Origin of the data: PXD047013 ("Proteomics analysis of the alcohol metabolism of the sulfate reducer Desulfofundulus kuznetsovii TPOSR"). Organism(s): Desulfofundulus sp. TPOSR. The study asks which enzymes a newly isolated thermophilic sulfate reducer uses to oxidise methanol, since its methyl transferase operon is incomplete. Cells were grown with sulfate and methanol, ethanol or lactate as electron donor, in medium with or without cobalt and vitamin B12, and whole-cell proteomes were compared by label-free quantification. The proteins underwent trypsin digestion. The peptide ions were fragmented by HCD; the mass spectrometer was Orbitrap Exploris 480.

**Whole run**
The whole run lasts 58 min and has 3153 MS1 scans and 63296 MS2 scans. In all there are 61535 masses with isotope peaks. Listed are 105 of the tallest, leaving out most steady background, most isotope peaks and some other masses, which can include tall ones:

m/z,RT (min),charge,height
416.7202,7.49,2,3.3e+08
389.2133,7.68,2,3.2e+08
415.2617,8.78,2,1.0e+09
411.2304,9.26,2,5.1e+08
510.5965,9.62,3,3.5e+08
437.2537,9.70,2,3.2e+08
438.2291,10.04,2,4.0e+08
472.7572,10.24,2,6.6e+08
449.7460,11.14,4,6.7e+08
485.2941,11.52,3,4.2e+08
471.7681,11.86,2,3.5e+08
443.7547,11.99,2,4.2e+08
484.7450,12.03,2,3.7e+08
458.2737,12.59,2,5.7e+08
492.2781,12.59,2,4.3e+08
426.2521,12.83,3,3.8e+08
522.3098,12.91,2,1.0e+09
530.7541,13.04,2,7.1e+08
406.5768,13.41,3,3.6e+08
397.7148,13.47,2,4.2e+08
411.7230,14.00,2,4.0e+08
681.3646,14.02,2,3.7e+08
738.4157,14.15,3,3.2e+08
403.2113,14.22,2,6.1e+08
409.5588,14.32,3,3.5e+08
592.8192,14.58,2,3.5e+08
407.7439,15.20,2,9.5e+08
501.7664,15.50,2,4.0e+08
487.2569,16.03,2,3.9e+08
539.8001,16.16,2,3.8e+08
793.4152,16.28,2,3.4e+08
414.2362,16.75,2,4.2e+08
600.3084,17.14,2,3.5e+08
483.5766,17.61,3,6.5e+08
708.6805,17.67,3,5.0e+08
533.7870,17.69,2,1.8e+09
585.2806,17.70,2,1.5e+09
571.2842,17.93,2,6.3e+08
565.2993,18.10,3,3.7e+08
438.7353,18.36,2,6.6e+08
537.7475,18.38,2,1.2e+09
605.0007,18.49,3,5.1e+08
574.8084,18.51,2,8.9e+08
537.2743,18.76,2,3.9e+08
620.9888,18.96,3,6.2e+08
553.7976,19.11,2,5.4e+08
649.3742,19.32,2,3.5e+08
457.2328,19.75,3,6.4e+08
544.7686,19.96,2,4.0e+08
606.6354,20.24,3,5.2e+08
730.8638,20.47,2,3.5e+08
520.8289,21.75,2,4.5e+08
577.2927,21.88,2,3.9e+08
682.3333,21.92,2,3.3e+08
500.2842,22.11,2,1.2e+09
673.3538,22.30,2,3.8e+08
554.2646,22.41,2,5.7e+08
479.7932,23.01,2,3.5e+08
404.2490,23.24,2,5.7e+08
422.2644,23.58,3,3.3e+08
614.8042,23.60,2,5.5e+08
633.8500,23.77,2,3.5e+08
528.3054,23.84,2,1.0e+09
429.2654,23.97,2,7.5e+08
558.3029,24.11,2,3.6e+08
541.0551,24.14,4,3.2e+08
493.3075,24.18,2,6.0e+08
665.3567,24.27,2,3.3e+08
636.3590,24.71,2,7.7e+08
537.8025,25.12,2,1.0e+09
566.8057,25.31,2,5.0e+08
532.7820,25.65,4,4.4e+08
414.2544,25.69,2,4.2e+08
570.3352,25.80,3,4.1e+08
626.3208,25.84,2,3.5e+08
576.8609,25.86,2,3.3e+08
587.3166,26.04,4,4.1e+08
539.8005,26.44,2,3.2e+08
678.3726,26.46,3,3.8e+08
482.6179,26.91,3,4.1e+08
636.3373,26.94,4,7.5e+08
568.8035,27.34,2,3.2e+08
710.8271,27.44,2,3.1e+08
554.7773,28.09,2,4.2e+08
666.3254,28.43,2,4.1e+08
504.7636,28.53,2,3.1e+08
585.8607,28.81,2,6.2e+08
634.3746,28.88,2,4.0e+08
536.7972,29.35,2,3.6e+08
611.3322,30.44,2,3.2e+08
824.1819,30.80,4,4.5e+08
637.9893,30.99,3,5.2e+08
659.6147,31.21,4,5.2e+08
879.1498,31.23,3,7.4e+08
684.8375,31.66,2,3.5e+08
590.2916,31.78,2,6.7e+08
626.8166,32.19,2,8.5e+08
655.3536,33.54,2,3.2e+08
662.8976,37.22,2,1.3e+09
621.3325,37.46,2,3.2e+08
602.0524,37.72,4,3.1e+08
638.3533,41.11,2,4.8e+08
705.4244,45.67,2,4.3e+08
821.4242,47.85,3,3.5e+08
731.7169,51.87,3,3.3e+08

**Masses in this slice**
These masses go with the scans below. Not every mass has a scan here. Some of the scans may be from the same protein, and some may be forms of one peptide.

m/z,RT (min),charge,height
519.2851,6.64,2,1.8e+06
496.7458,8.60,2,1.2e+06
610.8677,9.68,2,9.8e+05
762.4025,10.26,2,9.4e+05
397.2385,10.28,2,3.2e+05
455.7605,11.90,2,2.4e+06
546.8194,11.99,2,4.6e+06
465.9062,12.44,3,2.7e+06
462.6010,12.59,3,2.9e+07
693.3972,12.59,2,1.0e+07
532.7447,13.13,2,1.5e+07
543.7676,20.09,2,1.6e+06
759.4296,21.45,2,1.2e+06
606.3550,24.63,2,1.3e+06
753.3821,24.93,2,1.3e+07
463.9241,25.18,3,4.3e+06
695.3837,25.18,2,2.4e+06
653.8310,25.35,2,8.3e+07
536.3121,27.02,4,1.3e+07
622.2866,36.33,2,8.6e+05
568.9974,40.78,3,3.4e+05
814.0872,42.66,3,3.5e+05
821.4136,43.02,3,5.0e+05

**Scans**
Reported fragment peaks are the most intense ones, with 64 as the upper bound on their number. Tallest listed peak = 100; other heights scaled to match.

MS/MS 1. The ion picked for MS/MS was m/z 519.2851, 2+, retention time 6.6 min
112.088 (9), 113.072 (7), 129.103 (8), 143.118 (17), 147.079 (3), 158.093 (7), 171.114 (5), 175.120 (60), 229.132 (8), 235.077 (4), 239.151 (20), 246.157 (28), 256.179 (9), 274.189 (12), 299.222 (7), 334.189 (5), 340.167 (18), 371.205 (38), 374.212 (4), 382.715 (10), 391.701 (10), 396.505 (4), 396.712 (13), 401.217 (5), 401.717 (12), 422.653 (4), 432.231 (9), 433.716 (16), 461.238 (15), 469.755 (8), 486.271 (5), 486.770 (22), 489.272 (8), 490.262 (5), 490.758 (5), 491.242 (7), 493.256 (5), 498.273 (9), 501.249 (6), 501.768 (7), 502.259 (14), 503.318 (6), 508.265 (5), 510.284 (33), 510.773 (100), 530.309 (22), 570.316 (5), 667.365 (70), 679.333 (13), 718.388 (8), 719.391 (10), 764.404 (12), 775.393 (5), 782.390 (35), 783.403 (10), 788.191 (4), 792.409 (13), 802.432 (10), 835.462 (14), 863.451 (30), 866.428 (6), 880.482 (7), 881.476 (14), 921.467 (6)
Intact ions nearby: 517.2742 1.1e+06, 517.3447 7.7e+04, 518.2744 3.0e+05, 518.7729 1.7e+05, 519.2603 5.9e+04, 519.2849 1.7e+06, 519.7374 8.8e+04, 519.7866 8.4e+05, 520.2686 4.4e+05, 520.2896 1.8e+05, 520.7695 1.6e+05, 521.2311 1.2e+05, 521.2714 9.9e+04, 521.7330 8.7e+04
Candidate: VRDHGNLAR
Match probability: 0.99
Source protein: NAD/GMP synthase domain-containing protein (SAMN02745219_01425, A0A1M6FAM8, Desulfofundulus thermosubterraneus)
Peak assignments:
510.773,prec-17^2
667.365,y6
175.120,y1
371.205,b3
782.390,y7
510.284,prec-18^2
863.451,b8
246.157,y2
530.309,y5
239.151,b2-17
340.167,b6^2
461.238,y8-17^2
835.462,a8
679.333,b6
792.409,b7
396.712,b7^2
391.701,y7^2
256.179,b2
432.231,b8^2
112.088,imm. R-17
229.132,y2-17
469.755,y8^2
158.093,y1-17
491.242,b4-17
921.467,y8-17
775.393,b7-17
508.265,b4
334.189,y6^2

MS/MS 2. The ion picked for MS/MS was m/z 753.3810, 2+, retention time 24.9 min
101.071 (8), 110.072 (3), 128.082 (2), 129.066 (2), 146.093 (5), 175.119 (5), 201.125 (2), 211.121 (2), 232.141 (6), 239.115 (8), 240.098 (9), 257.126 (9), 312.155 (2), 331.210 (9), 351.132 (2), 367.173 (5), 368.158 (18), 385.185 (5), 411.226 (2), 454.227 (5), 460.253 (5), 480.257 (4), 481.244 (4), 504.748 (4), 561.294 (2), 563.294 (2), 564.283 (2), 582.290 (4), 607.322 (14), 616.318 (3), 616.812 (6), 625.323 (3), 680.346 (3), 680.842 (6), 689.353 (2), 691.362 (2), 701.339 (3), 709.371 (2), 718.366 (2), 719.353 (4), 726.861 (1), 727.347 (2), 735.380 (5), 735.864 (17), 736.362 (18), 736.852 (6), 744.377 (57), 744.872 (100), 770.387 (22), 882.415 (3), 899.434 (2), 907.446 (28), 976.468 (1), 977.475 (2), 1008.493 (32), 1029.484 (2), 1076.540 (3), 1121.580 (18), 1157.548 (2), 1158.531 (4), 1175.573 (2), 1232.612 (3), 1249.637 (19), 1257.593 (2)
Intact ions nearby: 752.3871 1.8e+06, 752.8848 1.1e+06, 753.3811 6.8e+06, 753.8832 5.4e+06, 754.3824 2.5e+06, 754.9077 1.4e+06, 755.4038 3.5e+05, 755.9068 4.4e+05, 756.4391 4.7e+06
Candidate: QQQLTHYFEVGR
Match probability: 0.99
Source protein: 3-isopropylmalate dehydratase large subunit (leuC, A0A1M6E590, Desulfofundulus thermosubterraneus)
Peak assignments:
744.872,prec-17^2
744.377,prec-18^2
1008.493,y8
907.446,y7
770.387,y6
1249.637,y10
368.158,b3-17
1121.580,y9
607.322,y5
331.210,y3
240.098,b2-17
257.126,b2
239.115,b2-18
101.071,a1
232.141,y2
616.812,y10-17^2
680.842,y11-17^2
367.173,b3-18
175.119,y1
385.185,b3
460.253,y4
454.227,y7^2
719.353,b6-17
1158.531,b9-17
582.290,b5-17
481.244,b4-17
504.748,y8^2
480.257,b4-18
110.072,imm. H
616.318,y10-18^2
625.323,y10^2
680.346,y11-18^2
882.415,b7-17
1232.612,y10-17
718.366,b6-18
561.294,y9^2
689.353,y11^2
899.434,b7
1157.548,b9-18
1257.593,b10-17
1029.484,b8-17

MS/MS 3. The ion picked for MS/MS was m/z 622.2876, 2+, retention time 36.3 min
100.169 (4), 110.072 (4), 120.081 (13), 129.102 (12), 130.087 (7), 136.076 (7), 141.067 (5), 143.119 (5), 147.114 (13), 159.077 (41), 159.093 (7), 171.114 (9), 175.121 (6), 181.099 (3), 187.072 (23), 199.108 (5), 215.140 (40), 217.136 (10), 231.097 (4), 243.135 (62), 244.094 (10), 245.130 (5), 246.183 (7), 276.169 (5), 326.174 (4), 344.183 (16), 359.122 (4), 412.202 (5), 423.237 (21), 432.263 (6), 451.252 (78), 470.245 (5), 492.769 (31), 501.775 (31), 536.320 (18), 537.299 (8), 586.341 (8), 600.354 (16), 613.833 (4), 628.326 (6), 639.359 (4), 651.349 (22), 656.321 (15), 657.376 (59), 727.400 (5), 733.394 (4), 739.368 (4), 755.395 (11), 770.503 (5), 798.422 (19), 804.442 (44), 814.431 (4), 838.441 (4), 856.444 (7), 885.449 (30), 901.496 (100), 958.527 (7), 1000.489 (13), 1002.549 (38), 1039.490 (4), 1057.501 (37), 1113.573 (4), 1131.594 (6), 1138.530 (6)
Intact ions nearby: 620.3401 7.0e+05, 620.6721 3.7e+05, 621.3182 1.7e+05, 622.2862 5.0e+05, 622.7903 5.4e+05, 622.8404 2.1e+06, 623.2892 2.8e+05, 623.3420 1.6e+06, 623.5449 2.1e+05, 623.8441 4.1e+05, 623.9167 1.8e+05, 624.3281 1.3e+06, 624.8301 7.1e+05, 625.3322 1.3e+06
Candidate: DAGDSFDIFTR
Match probability: 0.99
Source protein: Hydrophobic/amphiphilic exporter-1, HAE1 family (SAMN02745219_00720, A0A1M6CQV4, Desulfofundulus thermosubterraneus)
Peak assignments:
159.077,a2
1057.501,y9
885.449,y7
187.072,b2
651.349,y5
423.237,y3
798.422,y6
536.320,y4
1000.489,y8
120.081,imm. F
244.094,b3
175.121,y1
276.169,y2
326.174,y5^2
359.122,b4
1039.490,y9-18
Likely co-fragmented peptide: LETPFGPAWVK (2+), giving y1 147.114, b2 243.135, y2 246.183, b3 344.183, y3 432.263, y5 600.354, y6 657.376, y7 804.442, y8 901.496, y9 1002.549, y10 1131.594

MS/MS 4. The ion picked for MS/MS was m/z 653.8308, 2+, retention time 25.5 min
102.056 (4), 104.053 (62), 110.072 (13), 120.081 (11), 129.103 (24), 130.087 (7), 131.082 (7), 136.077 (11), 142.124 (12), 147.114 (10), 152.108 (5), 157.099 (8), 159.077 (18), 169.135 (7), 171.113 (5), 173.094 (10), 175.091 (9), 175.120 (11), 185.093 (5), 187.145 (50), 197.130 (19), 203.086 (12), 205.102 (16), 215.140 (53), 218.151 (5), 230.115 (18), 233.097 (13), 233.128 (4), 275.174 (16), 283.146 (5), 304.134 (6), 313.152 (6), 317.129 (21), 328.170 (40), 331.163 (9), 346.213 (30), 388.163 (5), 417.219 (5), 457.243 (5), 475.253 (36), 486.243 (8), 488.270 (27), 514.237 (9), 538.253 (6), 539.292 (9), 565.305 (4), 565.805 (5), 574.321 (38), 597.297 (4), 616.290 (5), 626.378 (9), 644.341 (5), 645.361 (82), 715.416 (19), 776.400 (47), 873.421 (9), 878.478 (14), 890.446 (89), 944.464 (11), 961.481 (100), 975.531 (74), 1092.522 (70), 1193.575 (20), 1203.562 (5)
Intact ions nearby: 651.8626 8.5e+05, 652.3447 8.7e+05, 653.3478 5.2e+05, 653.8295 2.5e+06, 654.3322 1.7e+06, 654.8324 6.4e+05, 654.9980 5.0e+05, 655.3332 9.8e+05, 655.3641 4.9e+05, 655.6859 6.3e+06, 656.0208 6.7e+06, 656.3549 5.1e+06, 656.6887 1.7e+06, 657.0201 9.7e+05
Candidate: LTMANMAVEAGAK
Match probability: 0.99
Source protein: a variant or close relative of 3-isopropylmalate dehydratase large subunit (leuC, A0A1M6E590, Desulfofundulus thermosubterraneus)
Peak assignments:
961.481,y10
890.446,y9
645.361,y7
1092.522,y11
104.053,imm. M
215.140,b2
187.145,a2
776.400,y8
328.170,b3-18
574.321,y6
475.253,y5
346.213,y4
129.103,y1-18
317.129,MAN internal
1193.575,y12
197.130,b2-18
275.174,y3
205.102,TM-28 internal
233.097,TM internal
203.086,MA internal
944.464,y10-17
147.114,y1
873.421,y9-17
175.091,MA-28 internal
514.237,b5-17
130.087,y1-17
304.134,TMA internal
538.253,y11-17^2
218.151,y2
171.113,AV internal
417.219,b4
457.243,y5-18
102.056,imm. E

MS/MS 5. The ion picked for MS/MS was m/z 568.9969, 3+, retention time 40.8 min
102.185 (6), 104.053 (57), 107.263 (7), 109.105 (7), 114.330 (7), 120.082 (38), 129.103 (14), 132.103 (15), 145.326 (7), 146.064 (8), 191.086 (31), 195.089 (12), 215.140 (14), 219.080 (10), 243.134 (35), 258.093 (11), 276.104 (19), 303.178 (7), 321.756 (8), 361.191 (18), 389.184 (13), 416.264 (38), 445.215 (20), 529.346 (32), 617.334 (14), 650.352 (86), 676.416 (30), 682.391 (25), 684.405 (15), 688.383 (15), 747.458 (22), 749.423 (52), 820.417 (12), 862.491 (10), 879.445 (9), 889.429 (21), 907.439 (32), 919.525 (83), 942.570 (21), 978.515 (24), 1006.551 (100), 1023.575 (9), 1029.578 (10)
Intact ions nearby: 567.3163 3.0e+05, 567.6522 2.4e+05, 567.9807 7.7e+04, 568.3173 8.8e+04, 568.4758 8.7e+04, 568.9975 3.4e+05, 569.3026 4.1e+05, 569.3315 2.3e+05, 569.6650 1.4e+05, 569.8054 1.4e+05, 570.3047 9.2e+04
Candidate: IEVPKDYLAFIIQR
Match probability: 0.99
Source protein: NAD/GMP synthase domain-containing protein (SAMN02745219_01425, A0A1M6FAM8, Desulfofundulus thermosubterraneus)
Peak assignments:
416.264,y3
120.082,imm. F
243.134,b2
529.346,y4
676.416,y5
682.391,y11^2
747.458,y6
617.334,PKDYL internal
215.140,a2
303.178,y2

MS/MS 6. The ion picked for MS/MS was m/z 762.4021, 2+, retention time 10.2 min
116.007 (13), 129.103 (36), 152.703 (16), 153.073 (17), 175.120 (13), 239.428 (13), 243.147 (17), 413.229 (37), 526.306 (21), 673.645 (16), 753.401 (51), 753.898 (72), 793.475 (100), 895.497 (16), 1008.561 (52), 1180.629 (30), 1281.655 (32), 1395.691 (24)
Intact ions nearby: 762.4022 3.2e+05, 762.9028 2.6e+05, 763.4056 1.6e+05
Candidate: KNTGDNTPAVIHTR
Match probability: 0.99
Source protein: Fumarate hydratase subunit alpha (SAMN02745219_00424, A0A1M6BKT2, Desulfofundulus thermosubterraneus)
Peak assignments:
793.475,y7
753.898,prec-17^2
1008.561,y9
753.401,prec-18^2
413.229,y3
1281.655,y12
1180.629,y11
1395.691,y13
526.306,y4
243.147,b2
175.120,y1

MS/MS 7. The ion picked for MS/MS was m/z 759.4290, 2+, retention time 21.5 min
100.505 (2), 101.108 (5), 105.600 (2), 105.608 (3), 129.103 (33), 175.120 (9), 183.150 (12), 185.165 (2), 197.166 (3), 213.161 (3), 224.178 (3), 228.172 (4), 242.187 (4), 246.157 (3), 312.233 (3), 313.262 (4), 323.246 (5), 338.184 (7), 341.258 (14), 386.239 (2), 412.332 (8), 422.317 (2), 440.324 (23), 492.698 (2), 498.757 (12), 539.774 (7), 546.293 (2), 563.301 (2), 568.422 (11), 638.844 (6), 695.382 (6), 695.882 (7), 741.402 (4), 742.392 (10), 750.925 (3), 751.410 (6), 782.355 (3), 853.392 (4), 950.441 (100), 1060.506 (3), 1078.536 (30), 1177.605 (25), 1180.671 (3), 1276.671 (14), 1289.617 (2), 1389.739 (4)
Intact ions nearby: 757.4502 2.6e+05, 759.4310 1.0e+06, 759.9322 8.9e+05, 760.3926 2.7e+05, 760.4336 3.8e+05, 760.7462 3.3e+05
Candidate: KLVVKPAWEEYR
Match probability: 0.99
Source protein: Ribosomal protein L11 methyltransferase (prmA, A0A1M6AB36, Desulfofundulus thermosubterraneus)
Peak assignments:
950.441,y7
1078.536,y8
1177.605,y9
440.324,b4
1276.671,y10
341.258,b3
568.422,b5
175.120,y1
412.332,a4
539.774,y8^2
338.184,y2
695.882,y11^2+i
695.382,y11^2
638.844,y10^2
101.108,a1
323.246,b3-18
313.262,a3
228.172,VK internal
1389.739,y11
853.392,y6
242.187,b2
782.355,y5
750.925,prec-17^2
213.161,LV internal
224.178,b2-18
1180.671,b10
422.317,b4-18
185.165,LV-28 internal

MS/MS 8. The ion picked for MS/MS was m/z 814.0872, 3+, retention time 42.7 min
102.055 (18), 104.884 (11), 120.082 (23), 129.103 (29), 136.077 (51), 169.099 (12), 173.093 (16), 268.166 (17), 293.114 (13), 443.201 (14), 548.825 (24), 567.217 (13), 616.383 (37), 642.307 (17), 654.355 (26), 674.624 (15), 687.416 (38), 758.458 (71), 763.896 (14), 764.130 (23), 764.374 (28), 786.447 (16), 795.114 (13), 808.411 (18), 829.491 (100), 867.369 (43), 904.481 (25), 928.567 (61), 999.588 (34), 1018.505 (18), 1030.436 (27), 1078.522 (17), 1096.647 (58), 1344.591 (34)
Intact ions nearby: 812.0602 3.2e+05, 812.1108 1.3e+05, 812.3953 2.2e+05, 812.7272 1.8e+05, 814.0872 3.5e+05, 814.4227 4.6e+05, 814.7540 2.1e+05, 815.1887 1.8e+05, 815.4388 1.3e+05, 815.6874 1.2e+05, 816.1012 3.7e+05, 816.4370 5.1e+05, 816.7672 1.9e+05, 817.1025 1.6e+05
Candidate: MGHPESEVYLSNPAVAAASAILGR
Match probability: 0.90
Source protein: 3-isopropylmalate dehydratase large subunit (leuC, A0A1M6E590, Desulfofundulus thermosubterraneus)
Peak assignments:
829.491,y9
758.458,y8
928.567,y10
1096.647,y12
136.077,imm. Y
867.369,b8
687.416,y7
616.383,y6
999.588,y11
1344.591,b12
1030.436,b9
548.825,y12^2
808.411,prec-17^3
102.055,imm. E
268.166,PAV internal
169.099,PA internal

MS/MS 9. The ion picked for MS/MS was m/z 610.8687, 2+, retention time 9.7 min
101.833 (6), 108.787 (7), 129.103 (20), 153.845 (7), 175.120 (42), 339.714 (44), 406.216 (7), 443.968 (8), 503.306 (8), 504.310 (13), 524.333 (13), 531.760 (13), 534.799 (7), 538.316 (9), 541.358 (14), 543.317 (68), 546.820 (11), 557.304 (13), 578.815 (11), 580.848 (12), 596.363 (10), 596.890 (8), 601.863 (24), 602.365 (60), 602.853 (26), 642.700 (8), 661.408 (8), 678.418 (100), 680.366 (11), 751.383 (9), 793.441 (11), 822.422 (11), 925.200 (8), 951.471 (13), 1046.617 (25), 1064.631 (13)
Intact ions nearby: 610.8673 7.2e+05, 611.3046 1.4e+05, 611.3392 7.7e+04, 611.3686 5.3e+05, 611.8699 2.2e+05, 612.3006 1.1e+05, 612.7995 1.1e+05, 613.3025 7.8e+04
Candidate: KSIVDHPLRR
Match probability: 0.99
Source protein: Fumarate hydratase subunit alpha (SAMN02745219_00424, A0A1M6BKT2, Desulfofundulus thermosubterraneus)
Peak assignments:
678.418,y5
543.317,b5
339.714,y5^2
175.120,y1
1046.617,b9
601.863,prec-18^2
541.358,y4
524.333,y4-17
504.310,HPLR internal
793.441,y6
680.366,b6
546.820,y9^2
503.306,y8^2

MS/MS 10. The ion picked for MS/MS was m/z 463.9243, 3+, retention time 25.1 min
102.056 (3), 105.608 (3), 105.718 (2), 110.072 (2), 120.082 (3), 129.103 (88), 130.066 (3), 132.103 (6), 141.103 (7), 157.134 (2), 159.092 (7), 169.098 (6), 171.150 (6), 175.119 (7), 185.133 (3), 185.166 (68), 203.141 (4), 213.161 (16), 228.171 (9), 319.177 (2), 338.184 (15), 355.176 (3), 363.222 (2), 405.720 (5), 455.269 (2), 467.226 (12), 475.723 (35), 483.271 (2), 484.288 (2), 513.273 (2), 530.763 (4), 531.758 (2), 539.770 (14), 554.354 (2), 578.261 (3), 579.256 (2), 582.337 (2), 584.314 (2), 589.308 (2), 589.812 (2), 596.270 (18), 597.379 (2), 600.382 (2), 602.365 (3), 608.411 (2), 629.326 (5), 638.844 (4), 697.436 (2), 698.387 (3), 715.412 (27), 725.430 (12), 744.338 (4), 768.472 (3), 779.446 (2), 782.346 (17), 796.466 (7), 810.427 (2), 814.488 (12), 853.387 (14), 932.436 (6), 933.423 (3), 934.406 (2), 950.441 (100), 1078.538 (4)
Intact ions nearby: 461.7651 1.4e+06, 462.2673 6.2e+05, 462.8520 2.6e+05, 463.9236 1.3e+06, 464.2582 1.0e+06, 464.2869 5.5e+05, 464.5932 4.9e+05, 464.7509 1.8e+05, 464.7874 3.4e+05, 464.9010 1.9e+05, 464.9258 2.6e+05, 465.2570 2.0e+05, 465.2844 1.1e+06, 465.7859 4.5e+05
Compared with scan 7, this peptide measures about 128.09 Da lighter. Shared peaks include that scan's y1, y2, y5, y6, y7, y8, y8^2 and y10^2. Shifted by that mass: scan 7's b3 to 213.161 (b2 here).
Candidate: LVVKPAWEEYR
Match probability: 0.99
Source protein: Ribosomal protein L11 methyltransferase (prmA, A0A1M6AB36, Desulfofundulus thermosubterraneus)
Peak assignments:
950.441,y7
185.166,a2
475.723,y7^2
596.270,y4
782.346,y5
213.161,b2
338.184,y2
853.387,y6
539.770,y8^2
467.226,y3
228.171,VK internal
159.092,imm. W
175.119,y1
141.103,PA-28 internal
169.098,PA internal
932.436,y7-18
1078.538,y8
638.844,y10^2
530.763,y8-18^2
933.423,y7-17
355.176,PAW internal
102.056,imm. E
578.261,y4-18
589.812,y9^2+i
483.271,KPAW internal
608.411,b6
589.308,y9^2

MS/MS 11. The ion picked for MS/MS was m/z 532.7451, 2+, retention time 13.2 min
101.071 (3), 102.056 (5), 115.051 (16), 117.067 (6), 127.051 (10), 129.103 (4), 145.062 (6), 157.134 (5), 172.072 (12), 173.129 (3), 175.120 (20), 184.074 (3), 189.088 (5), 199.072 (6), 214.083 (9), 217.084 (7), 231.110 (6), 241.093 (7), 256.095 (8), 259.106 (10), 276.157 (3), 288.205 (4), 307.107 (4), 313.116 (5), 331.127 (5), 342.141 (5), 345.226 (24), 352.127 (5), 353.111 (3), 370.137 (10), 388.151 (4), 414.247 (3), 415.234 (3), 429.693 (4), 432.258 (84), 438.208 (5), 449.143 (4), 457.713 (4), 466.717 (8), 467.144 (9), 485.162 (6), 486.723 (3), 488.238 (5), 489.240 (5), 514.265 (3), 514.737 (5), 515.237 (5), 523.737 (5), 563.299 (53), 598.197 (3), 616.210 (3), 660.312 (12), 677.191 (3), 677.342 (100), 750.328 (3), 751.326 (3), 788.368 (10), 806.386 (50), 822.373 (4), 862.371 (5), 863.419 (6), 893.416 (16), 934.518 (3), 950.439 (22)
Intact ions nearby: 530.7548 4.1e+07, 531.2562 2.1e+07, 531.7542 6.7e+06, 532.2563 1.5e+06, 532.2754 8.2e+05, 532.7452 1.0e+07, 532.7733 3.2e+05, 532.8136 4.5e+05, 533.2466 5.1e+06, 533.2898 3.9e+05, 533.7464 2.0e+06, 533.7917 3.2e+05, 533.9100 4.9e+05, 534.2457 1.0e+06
Candidate: GGGSENMSGLR
Match probability: 0.90
Next best: GGGSENMSGIR, 0.05
Mass alone cannot separate the I and L versions.
Source protein: Fumarate hydratase subunit alpha (SAMN02745219_00424, A0A1M6BKT2, Desulfofundulus thermosubterraneus)
Peak assignments (first sequence):
677.342,y6
432.258,y4
563.299,y5
806.386,y7
345.226,y3
950.439,y9
175.120,y1
115.051,b2
893.416,y8
172.072,b3
660.312,y6-17
127.051,GS-18 internal
788.368,y7-18
370.137,b5-18
259.106,b4
466.717,y9-18^2
217.084,SE internal
241.093,b4-18
145.062,GS internal
199.072,SE-18 internal
117.067,GS-28 internal
485.162,b6-17
231.110,a4
189.088,SE-28 internal
102.056,imm. E
523.737,prec-18^2
313.116,SEN-18 internal
331.127,SEN internal
438.208,y8-18^2
388.151,b5
288.205,y2
415.234,y4-17
616.210,b7-17
414.247,y4-18

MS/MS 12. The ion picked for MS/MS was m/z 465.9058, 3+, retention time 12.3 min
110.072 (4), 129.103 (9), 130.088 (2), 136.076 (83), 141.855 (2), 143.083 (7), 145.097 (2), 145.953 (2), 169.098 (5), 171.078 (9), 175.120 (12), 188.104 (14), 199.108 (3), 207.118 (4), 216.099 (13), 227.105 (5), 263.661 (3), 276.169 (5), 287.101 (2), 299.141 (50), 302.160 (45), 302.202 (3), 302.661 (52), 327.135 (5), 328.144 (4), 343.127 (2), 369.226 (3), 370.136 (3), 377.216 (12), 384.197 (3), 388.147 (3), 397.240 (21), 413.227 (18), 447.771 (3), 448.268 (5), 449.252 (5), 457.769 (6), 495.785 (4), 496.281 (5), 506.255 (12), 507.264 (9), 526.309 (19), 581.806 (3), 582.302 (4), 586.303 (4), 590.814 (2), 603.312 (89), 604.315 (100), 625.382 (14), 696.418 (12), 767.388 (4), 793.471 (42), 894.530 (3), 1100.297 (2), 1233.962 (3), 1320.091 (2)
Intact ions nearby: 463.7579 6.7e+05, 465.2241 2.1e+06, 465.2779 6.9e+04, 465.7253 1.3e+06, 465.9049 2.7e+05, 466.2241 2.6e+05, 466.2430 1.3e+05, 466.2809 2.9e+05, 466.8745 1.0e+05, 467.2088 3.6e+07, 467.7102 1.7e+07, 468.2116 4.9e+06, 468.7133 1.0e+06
Against scan 6, this peptide measures about 128.09 Da lighter. The peaks in common include scan 6's y1, y3, y4 and y7.
Candidate: NTGDNTPAVIHTR
Match probability: 0.99
Source protein: Fumarate hydratase subunit alpha (SAMN02745219_00424, A0A1M6BKT2, Desulfofundulus thermosubterraneus)
Peak assignments:
793.471,y7
397.240,y7^2
526.309,y4
413.227,y3
188.104,a2
625.382,y5
216.099,b2
175.120,y1
696.418,y6
276.169,y2
110.072,imm. H
582.302,y11-17^2
207.118,y3^2
495.785,y9-18^2
388.147,b4
263.661,y4^2
581.806,y11-18^2
894.530,y8
370.136,b4-18
287.101,GDN internal
590.814,y11^2

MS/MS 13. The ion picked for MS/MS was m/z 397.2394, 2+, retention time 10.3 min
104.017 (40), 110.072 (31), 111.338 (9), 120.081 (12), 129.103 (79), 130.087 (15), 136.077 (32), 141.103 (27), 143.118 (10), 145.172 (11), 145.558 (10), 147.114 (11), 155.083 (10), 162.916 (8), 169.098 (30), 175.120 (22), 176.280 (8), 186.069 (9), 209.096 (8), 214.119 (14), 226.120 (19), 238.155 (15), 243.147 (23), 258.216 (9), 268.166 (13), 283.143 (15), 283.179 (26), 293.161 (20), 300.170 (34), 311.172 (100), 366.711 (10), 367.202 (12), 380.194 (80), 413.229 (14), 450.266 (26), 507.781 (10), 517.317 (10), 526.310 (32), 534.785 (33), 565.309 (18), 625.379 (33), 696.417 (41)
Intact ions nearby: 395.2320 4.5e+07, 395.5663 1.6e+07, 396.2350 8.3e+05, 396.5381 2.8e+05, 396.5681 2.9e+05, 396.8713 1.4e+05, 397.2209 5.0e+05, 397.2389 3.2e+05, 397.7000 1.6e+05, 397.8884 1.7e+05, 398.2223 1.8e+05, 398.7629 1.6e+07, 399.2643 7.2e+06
Compared with scan 12, the neutral mass is about 602.23 Da lighter. The peaks in common include scan 12's y1, y3, y4, y5 and y6.
Candidate: PAVIHTR
Match probability: 0.98
Source protein: Fumarate hydratase subunit alpha (SAMN02745219_00424, A0A1M6BKT2, Desulfofundulus thermosubterraneus)
Peak assignments:
696.417,y6
625.379,y5
526.310,y4
110.072,imm. H
169.098,b2
141.103,a2
175.120,y1
413.229,y3
268.166,b3

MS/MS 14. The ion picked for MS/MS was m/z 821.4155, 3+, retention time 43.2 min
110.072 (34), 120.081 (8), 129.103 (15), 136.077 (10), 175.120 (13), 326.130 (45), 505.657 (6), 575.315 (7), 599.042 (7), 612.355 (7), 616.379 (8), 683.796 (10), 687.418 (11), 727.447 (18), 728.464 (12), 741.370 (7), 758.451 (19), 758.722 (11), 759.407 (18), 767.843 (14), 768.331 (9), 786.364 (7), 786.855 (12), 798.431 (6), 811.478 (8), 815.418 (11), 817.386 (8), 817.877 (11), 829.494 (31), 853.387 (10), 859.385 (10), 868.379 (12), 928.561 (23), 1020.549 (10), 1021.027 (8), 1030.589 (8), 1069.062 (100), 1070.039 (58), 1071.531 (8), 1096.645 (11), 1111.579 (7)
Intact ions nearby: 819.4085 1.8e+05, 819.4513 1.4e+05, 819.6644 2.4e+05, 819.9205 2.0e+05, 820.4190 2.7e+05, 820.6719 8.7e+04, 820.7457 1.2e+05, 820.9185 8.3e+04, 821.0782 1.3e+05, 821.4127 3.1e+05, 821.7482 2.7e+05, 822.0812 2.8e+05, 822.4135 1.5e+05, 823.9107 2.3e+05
Candidate: MGHPESEVYLSNPAVAAASAILGR plus a sodium ion in place of a proton (+21.982 Da), site not determined
Match probability: 0.40
Source protein: 3-isopropylmalate dehydratase large subunit (leuC, A0A1M6E590, Desulfofundulus thermosubterraneus), if the peptide is right
Peak assignments:
1069.062,y21^2
326.130,b3
110.072,imm. H
829.494,y9
928.561,y10
758.451,y8
767.843,b14^2
175.120,y1
815.418,prec-18^3
758.722,y22^3
687.418,y7
1096.645,y12
683.796,b12^2
136.077,imm. Y
616.379,y6
811.478,y9-18

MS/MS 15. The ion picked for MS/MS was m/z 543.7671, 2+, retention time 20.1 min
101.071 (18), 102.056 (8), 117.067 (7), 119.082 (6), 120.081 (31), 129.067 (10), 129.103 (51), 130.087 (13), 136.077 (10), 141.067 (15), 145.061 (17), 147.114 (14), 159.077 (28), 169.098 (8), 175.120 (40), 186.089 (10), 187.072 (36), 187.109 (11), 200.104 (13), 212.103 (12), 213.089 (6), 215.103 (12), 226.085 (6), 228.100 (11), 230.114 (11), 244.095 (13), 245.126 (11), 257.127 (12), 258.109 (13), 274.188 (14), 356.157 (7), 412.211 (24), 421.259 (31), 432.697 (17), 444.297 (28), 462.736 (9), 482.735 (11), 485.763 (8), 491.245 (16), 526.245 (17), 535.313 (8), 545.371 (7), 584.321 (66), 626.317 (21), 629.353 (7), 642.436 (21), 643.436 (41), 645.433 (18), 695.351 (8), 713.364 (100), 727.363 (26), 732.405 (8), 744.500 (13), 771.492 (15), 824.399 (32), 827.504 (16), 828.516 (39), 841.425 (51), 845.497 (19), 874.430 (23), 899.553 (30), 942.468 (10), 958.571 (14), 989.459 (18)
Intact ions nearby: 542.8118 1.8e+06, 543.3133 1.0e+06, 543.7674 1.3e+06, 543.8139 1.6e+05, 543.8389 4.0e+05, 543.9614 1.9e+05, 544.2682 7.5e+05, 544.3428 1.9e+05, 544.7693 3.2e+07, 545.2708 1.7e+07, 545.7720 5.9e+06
Candidate: SGTQEYFVR
Match probability: 0.99
Source protein: Hydrophobic/amphiphilic exporter-1, HAE1 family (SAMN02745219_00720, A0A1M6CQV4, Desulfofundulus thermosubterraneus)
Peak assignments:
713.364,y5
584.321,y4
841.425,y6
175.120,y1
824.399,y6-17
421.259,y3
120.081,imm. F
412.211,y6-18^2
101.071,imm. Q
145.061,b2
491.245,y8-18^2
274.188,y2
228.100,b3-18
942.468,y7
136.077,imm. Y
462.736,y7-18^2
695.351,y5-18
102.056,imm. E
117.067,a2
356.157,b4-18

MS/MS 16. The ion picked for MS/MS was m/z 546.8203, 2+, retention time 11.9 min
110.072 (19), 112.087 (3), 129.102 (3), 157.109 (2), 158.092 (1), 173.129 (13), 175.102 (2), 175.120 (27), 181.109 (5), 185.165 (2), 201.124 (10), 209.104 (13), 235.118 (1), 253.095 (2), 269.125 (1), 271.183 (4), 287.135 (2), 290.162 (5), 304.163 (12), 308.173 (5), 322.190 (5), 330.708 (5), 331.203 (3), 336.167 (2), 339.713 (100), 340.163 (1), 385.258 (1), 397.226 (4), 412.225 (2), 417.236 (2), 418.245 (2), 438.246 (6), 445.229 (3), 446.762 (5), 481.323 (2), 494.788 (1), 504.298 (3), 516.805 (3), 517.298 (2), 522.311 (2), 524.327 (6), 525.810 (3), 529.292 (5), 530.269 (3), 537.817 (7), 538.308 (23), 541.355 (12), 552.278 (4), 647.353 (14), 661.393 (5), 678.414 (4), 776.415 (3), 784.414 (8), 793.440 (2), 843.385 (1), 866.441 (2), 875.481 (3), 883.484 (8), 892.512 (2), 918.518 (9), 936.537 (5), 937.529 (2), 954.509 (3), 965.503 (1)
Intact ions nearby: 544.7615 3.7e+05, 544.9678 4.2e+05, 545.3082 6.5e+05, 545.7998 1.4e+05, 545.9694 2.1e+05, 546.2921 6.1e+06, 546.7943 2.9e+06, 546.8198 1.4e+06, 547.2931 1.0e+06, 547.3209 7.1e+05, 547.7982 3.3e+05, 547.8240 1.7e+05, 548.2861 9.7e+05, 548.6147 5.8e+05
Against scan 9, this peptide measures about 128.10 Da lighter. The peaks in common include scan 9's y1, y4, y5, y5^2 and y6. Shifted by that mass: scan 9's b6 to 552.278 (b5 here), b9 to 918.518 (b8 here).
Candidate: SIVDHPLRR
Match probability: 0.99
Source protein: Fumarate hydratase subunit alpha (SAMN02745219_00424, A0A1M6BKT2, Desulfofundulus thermosubterraneus)
Peak assignments:
339.713,y5^2
175.120,y1
538.308,prec-17^2
110.072,imm. H
173.129,a2
541.355,y4
201.124,b2
918.518,b8
537.817,prec-18^2
438.246,y7-17^2
524.327,y4-17
446.762,y7^2
661.393,y5-17
271.183,y4^2
552.278,b5
397.226,y6^2
678.414,y5
875.481,y7-17
331.203,y5-17^2
776.415,y6-17
112.087,imm. R-17
793.440,y6
892.512,y7
157.109,y1-18
253.095,DH internal
235.118,HP internal
494.788,y8-17^2
158.092,y1-17
Likely co-fragmented peptide: HAVHPVEFR (2+), giving b2 209.104, b3 308.173, y2 322.190, b4 445.229, y5 647.353, y6 784.414, y7 883.484

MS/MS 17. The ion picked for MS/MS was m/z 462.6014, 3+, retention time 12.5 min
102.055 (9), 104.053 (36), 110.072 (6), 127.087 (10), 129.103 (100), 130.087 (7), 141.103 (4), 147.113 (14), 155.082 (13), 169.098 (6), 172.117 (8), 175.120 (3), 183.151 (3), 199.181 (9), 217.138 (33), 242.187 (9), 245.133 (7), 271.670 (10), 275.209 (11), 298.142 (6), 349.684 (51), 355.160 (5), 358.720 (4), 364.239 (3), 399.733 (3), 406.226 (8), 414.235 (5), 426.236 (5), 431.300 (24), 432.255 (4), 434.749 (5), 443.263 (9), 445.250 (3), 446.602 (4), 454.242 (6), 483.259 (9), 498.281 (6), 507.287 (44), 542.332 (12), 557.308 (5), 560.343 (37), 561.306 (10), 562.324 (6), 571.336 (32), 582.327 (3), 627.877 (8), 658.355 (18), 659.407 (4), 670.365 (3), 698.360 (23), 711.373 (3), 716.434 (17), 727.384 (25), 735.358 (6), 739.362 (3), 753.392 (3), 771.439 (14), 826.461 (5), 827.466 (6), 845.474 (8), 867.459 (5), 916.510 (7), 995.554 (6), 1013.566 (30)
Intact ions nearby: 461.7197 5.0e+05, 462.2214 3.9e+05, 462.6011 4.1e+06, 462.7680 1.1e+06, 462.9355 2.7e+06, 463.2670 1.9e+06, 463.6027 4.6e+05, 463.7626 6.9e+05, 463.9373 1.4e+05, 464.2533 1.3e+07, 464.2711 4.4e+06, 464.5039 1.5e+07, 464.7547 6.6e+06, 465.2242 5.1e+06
Candidate: MLKPAEGVEGVKK
Match probability: 0.99
Source protein: Fumarate hydratase subunit alpha (SAMN02745219_00424, A0A1M6BKT2, Desulfofundulus thermosubterraneus)
Peak assignments:
129.103,y1-18
507.287,y10^2
560.343,y5
104.053,imm. M
217.138,a2
571.336,y11^2
1013.566,y10
727.384,b7
431.300,y4
716.434,y7
147.113,y1
542.332,y5-18
275.209,y2
271.670,y5-18^2
102.055,imm. E
242.187,LK internal
845.474,y8
627.877,y12^2
916.510,y9
245.133,b2
130.087,y1-17
827.466,y8-18
298.142,PAE internal
498.281,y10-18^2
562.324,y11-18^2
169.098,PA internal
995.554,y10-18
414.235,y8-18^2
826.461,b8
426.236,KPAE internal
355.160,PAEG internal
358.720,y7^2
659.407,y6
141.103,PA-28 internal
670.365,b6

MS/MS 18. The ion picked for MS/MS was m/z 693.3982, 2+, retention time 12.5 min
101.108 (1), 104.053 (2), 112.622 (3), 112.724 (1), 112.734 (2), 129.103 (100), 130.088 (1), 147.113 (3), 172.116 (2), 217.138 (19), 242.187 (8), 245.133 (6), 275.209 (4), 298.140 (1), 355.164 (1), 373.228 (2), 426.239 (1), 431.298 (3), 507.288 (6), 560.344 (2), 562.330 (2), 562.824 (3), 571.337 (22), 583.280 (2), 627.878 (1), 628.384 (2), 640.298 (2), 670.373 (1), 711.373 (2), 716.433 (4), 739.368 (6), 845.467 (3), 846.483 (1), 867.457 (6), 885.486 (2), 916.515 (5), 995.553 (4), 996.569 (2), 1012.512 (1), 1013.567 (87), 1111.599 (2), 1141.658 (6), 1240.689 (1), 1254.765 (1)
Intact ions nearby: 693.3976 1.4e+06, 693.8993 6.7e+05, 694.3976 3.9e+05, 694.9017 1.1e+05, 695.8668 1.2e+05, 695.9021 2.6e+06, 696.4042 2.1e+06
Same neutral mass as scan 17, in a different charge state and at about the same time. Shared peaks include scan 17's y5, y7, y8, y9, y10, y10^2, y11^2 and y12^2.
Candidate: MLKPAEGVEGVKK
Match probability: 0.99
Source protein: Fumarate hydratase subunit alpha (SAMN02745219_00424, A0A1M6BKT2, Desulfofundulus thermosubterraneus)
Peak assignments:
129.103,y1-18
1013.567,y10
571.337,y11^2
217.138,a2
242.187,LK internal
507.288,y10^2
245.133,b2
1141.658,y11
916.515,y9
716.433,y7
995.553,y10-18
275.209,y2
431.298,y4
845.467,y8
147.113,y1
562.824,y11-17^2
373.228,b3
560.344,y5
104.053,imm. M
1111.599,b11
562.330,y11-18^2
426.239,KPAE internal
355.164,PAEG internal
1254.765,y12
298.140,PAE internal
1012.512,b10
130.088,y1-17
101.108,imm. K
627.878,y12^2

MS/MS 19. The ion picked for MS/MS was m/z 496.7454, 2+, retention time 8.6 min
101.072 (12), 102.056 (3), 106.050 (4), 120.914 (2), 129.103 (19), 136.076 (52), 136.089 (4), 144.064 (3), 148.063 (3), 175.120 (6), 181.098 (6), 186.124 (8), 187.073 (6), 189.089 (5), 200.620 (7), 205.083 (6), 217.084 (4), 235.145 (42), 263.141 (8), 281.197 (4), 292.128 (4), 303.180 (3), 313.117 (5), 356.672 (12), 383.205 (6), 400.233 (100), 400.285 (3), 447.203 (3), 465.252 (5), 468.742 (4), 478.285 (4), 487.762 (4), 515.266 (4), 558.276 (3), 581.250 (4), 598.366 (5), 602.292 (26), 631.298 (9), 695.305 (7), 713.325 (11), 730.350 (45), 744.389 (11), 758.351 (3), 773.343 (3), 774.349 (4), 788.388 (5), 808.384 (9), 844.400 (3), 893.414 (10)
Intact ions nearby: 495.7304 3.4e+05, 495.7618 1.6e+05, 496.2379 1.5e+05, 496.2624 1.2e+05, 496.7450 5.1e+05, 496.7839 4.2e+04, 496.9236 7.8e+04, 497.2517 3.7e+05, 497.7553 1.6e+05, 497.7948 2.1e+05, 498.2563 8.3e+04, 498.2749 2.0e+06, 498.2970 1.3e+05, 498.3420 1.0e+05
Candidate: VYQSDPGAR
Match probability: 0.99
Source protein: 3-isopropylmalate dehydratase large subunit (leuC, A0A1M6E590, Desulfofundulus thermosubterraneus)
Peak assignments:
400.233,y4
136.076,imm. Y
730.350,y7
235.145,a2
602.292,y6
356.672,y7-18^2
101.072,imm. Q
713.325,y7-17
893.414,y8
263.141,b2
200.620,y4^2
383.205,y4-17
175.120,y1
292.128,YQ internal
515.266,y5
303.180,y3

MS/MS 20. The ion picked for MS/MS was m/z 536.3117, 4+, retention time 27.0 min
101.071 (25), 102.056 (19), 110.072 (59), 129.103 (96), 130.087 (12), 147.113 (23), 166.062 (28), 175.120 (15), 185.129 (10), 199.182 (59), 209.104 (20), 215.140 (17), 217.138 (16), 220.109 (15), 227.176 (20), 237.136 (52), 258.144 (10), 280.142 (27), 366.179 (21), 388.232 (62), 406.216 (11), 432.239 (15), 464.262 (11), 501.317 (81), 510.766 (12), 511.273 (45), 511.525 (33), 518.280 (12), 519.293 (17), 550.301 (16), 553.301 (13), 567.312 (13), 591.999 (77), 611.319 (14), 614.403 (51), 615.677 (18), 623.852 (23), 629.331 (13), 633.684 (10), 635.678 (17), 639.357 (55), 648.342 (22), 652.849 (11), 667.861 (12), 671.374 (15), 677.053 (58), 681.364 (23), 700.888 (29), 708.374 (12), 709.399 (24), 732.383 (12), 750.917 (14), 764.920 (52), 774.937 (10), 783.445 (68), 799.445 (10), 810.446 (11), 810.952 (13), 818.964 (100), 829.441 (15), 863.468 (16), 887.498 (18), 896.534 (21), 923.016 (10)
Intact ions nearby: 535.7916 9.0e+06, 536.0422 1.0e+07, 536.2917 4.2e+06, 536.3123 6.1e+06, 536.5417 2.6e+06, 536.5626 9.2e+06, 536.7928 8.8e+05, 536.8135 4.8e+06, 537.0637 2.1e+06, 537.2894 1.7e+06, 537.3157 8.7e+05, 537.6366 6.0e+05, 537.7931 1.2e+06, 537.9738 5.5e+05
Candidate: ILAAHAGLDRVEPGQLINVR
Match probability: 0.99
Source protein: 3-isopropylmalate dehydratase large subunit (leuC, A0A1M6E590, Desulfofundulus thermosubterraneus)
Peak assignments:
818.964,y15^2
501.317,y4
591.999,y16^3
783.445,y14^2
388.232,y3
110.072,imm. H
199.182,a2
677.053,y19^3
639.357,y18^3
764.920,b15^2
614.403,y5
700.888,b14^2
280.142,AAH internal
101.071,imm. Q
623.852,b12^2
896.534,y8
209.104,AH internal
227.176,b2
102.056,imm. E
615.677,y17^3
887.498,y16^2
175.120,y1
810.952,y15-17^2+i
810.446,y15-17^2
774.937,y14-17^2
185.129,LA internal
923.016,y17^2
Likely co-fragmented peptide: VHELAKELDIESKELMQK (4+), giving y1 147.113, b2 237.136, b3 366.179, y3 406.216, b5 550.301, y5 648.342, y7 863.468

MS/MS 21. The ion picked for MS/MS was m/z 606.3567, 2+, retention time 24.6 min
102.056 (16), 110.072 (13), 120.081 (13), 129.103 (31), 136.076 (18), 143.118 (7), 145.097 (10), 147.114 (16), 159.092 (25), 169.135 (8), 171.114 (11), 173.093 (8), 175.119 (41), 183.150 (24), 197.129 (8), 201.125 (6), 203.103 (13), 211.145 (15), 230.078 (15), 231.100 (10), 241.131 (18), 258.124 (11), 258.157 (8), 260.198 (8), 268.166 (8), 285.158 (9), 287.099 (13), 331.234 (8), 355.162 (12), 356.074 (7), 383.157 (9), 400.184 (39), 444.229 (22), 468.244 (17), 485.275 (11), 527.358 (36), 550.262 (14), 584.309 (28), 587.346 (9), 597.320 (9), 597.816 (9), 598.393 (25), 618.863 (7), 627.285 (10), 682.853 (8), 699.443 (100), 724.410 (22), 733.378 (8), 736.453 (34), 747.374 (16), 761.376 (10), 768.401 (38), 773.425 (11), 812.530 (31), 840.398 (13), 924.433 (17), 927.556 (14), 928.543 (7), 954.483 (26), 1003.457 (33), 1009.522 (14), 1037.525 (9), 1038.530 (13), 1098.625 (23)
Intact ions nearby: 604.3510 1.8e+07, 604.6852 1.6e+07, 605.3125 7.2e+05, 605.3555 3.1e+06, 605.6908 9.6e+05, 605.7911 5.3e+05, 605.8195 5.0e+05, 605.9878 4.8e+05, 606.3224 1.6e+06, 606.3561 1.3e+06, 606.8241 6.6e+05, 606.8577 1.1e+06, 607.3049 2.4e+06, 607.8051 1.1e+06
Candidate: LGNDITAPVAIK
Match probability: 0.99
Source protein: 3-isopropylmalate dehydratase large subunit (leuC, A0A1M6E590, Desulfofundulus thermosubterraneus)
Peak assignments:
699.443,y7
400.184,b4
527.358,y5
129.103,y1-18
812.530,y8
598.393,y6
1098.625,y11
147.114,y1
927.556,y9
287.099,GND internal
171.114,b2
383.157,b4-17
285.158,b3
260.198,y2
268.166,APV internal
331.234,y3
143.118,a2

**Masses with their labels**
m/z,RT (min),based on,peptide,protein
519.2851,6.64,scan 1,VRDHGNLAR,NAD/GMP synthase domain-containing protein (A0A1M6FAM8)
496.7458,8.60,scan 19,VYQSDPGAR,leuC
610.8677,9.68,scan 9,KSIVDHPLRR,Fumarate hydratase subunit alpha (A0A1M6BKT2)
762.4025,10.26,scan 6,KNTGDNTPAVIHTR,Fumarate hydratase subunit alpha (A0A1M6BKT2)
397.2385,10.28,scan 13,PAVIHTR,Fumarate hydratase subunit alpha (A0A1M6BKT2)
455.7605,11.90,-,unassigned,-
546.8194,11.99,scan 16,SIVDHPLRR,Fumarate hydratase subunit alpha (A0A1M6BKT2)
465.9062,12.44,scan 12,NTGDNTPAVIHTR,Fumarate hydratase subunit alpha (A0A1M6BKT2)
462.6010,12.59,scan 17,MLKPAEGVEGVKK,Fumarate hydratase subunit alpha (A0A1M6BKT2)
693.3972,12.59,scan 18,MLKPAEGVEGVKK,Fumarate hydratase subunit alpha (A0A1M6BKT2)
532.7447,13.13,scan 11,GGGSENMSGLR,Fumarate hydratase subunit alpha (A0A1M6BKT2)
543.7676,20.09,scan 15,SGTQEYFVR,"Hydrophobic/amphiphilic exporter-1, HAE1 family (A0A1M6CQV4)"
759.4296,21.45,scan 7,KLVVKPAWEEYR,prmA
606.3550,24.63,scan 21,LGNDITAPVAIK,leuC
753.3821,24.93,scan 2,QQQLTHYFEVGR,leuC
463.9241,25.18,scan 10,LVVKPAWEEYR,prmA
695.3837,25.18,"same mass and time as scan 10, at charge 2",LVVKPAWEEYR,prmA
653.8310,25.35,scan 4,LTMANMAVEAGAK,a variant or close relative of leuC
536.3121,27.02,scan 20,ILAAHAGLDRVEPGQLINVR,leuC
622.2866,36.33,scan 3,DAGDSFDIFTR,"Hydrophobic/amphiphilic exporter-1, HAE1 family (A0A1M6CQV4)"
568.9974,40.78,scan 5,IEVPKDYLAFIIQR,NAD/GMP synthase domain-containing protein (A0A1M6FAM8)
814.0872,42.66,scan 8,MGHPESEVYLSNPAVAAASAILGR,leuC
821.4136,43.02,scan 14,MGHPESEVYLSNPAVAAASAILGR with a sodium ion in place of a proton (+21.982 Da); the site is not settled (only a guess),"leuC, if the peptide is right"

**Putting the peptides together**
- Scans 1 and 5: 2 peptides of NAD/GMP synthase domain-containing protein (SAMN02745219_01425, A0A1M6FAM8, Desulfofundulus thermosubterraneus). These scans cover residues 212-234 of its 268 residues.
- Scans 2, 4, 8, 19, 20 and 21: 6 peptides of 3-isopropylmalate dehydratase large subunit (leuC, A0A1M6E590, Desulfofundulus thermosubterraneus) or of its close relatives. Scan 14 may belong here too.
- Scans 3 and 15: 2 peptides of Hydrophobic/amphiphilic exporter-1, HAE1 family (SAMN02745219_00720, A0A1M6CQV4, Desulfofundulus thermosubterraneus). These scans cover residues 224-232 and 766-776 of its 1050 residues.
- Scans 6, 9, 11, 12, 13, 16, 17 and 18: 7 peptides of Fumarate hydratase subunit alpha (SAMN02745219_00424, A0A1M6BKT2, Desulfofundulus thermosubterraneus). These scans cover residues 108-131 and 146-169 of its 280 residues.
- Scans 7 and 10: 2 peptides of Ribosomal protein L11 methyltransferase (prmA, A0A1M6AB36, Desulfofundulus thermosubterraneus). These scans cover residues 120-131 of its 308 residues.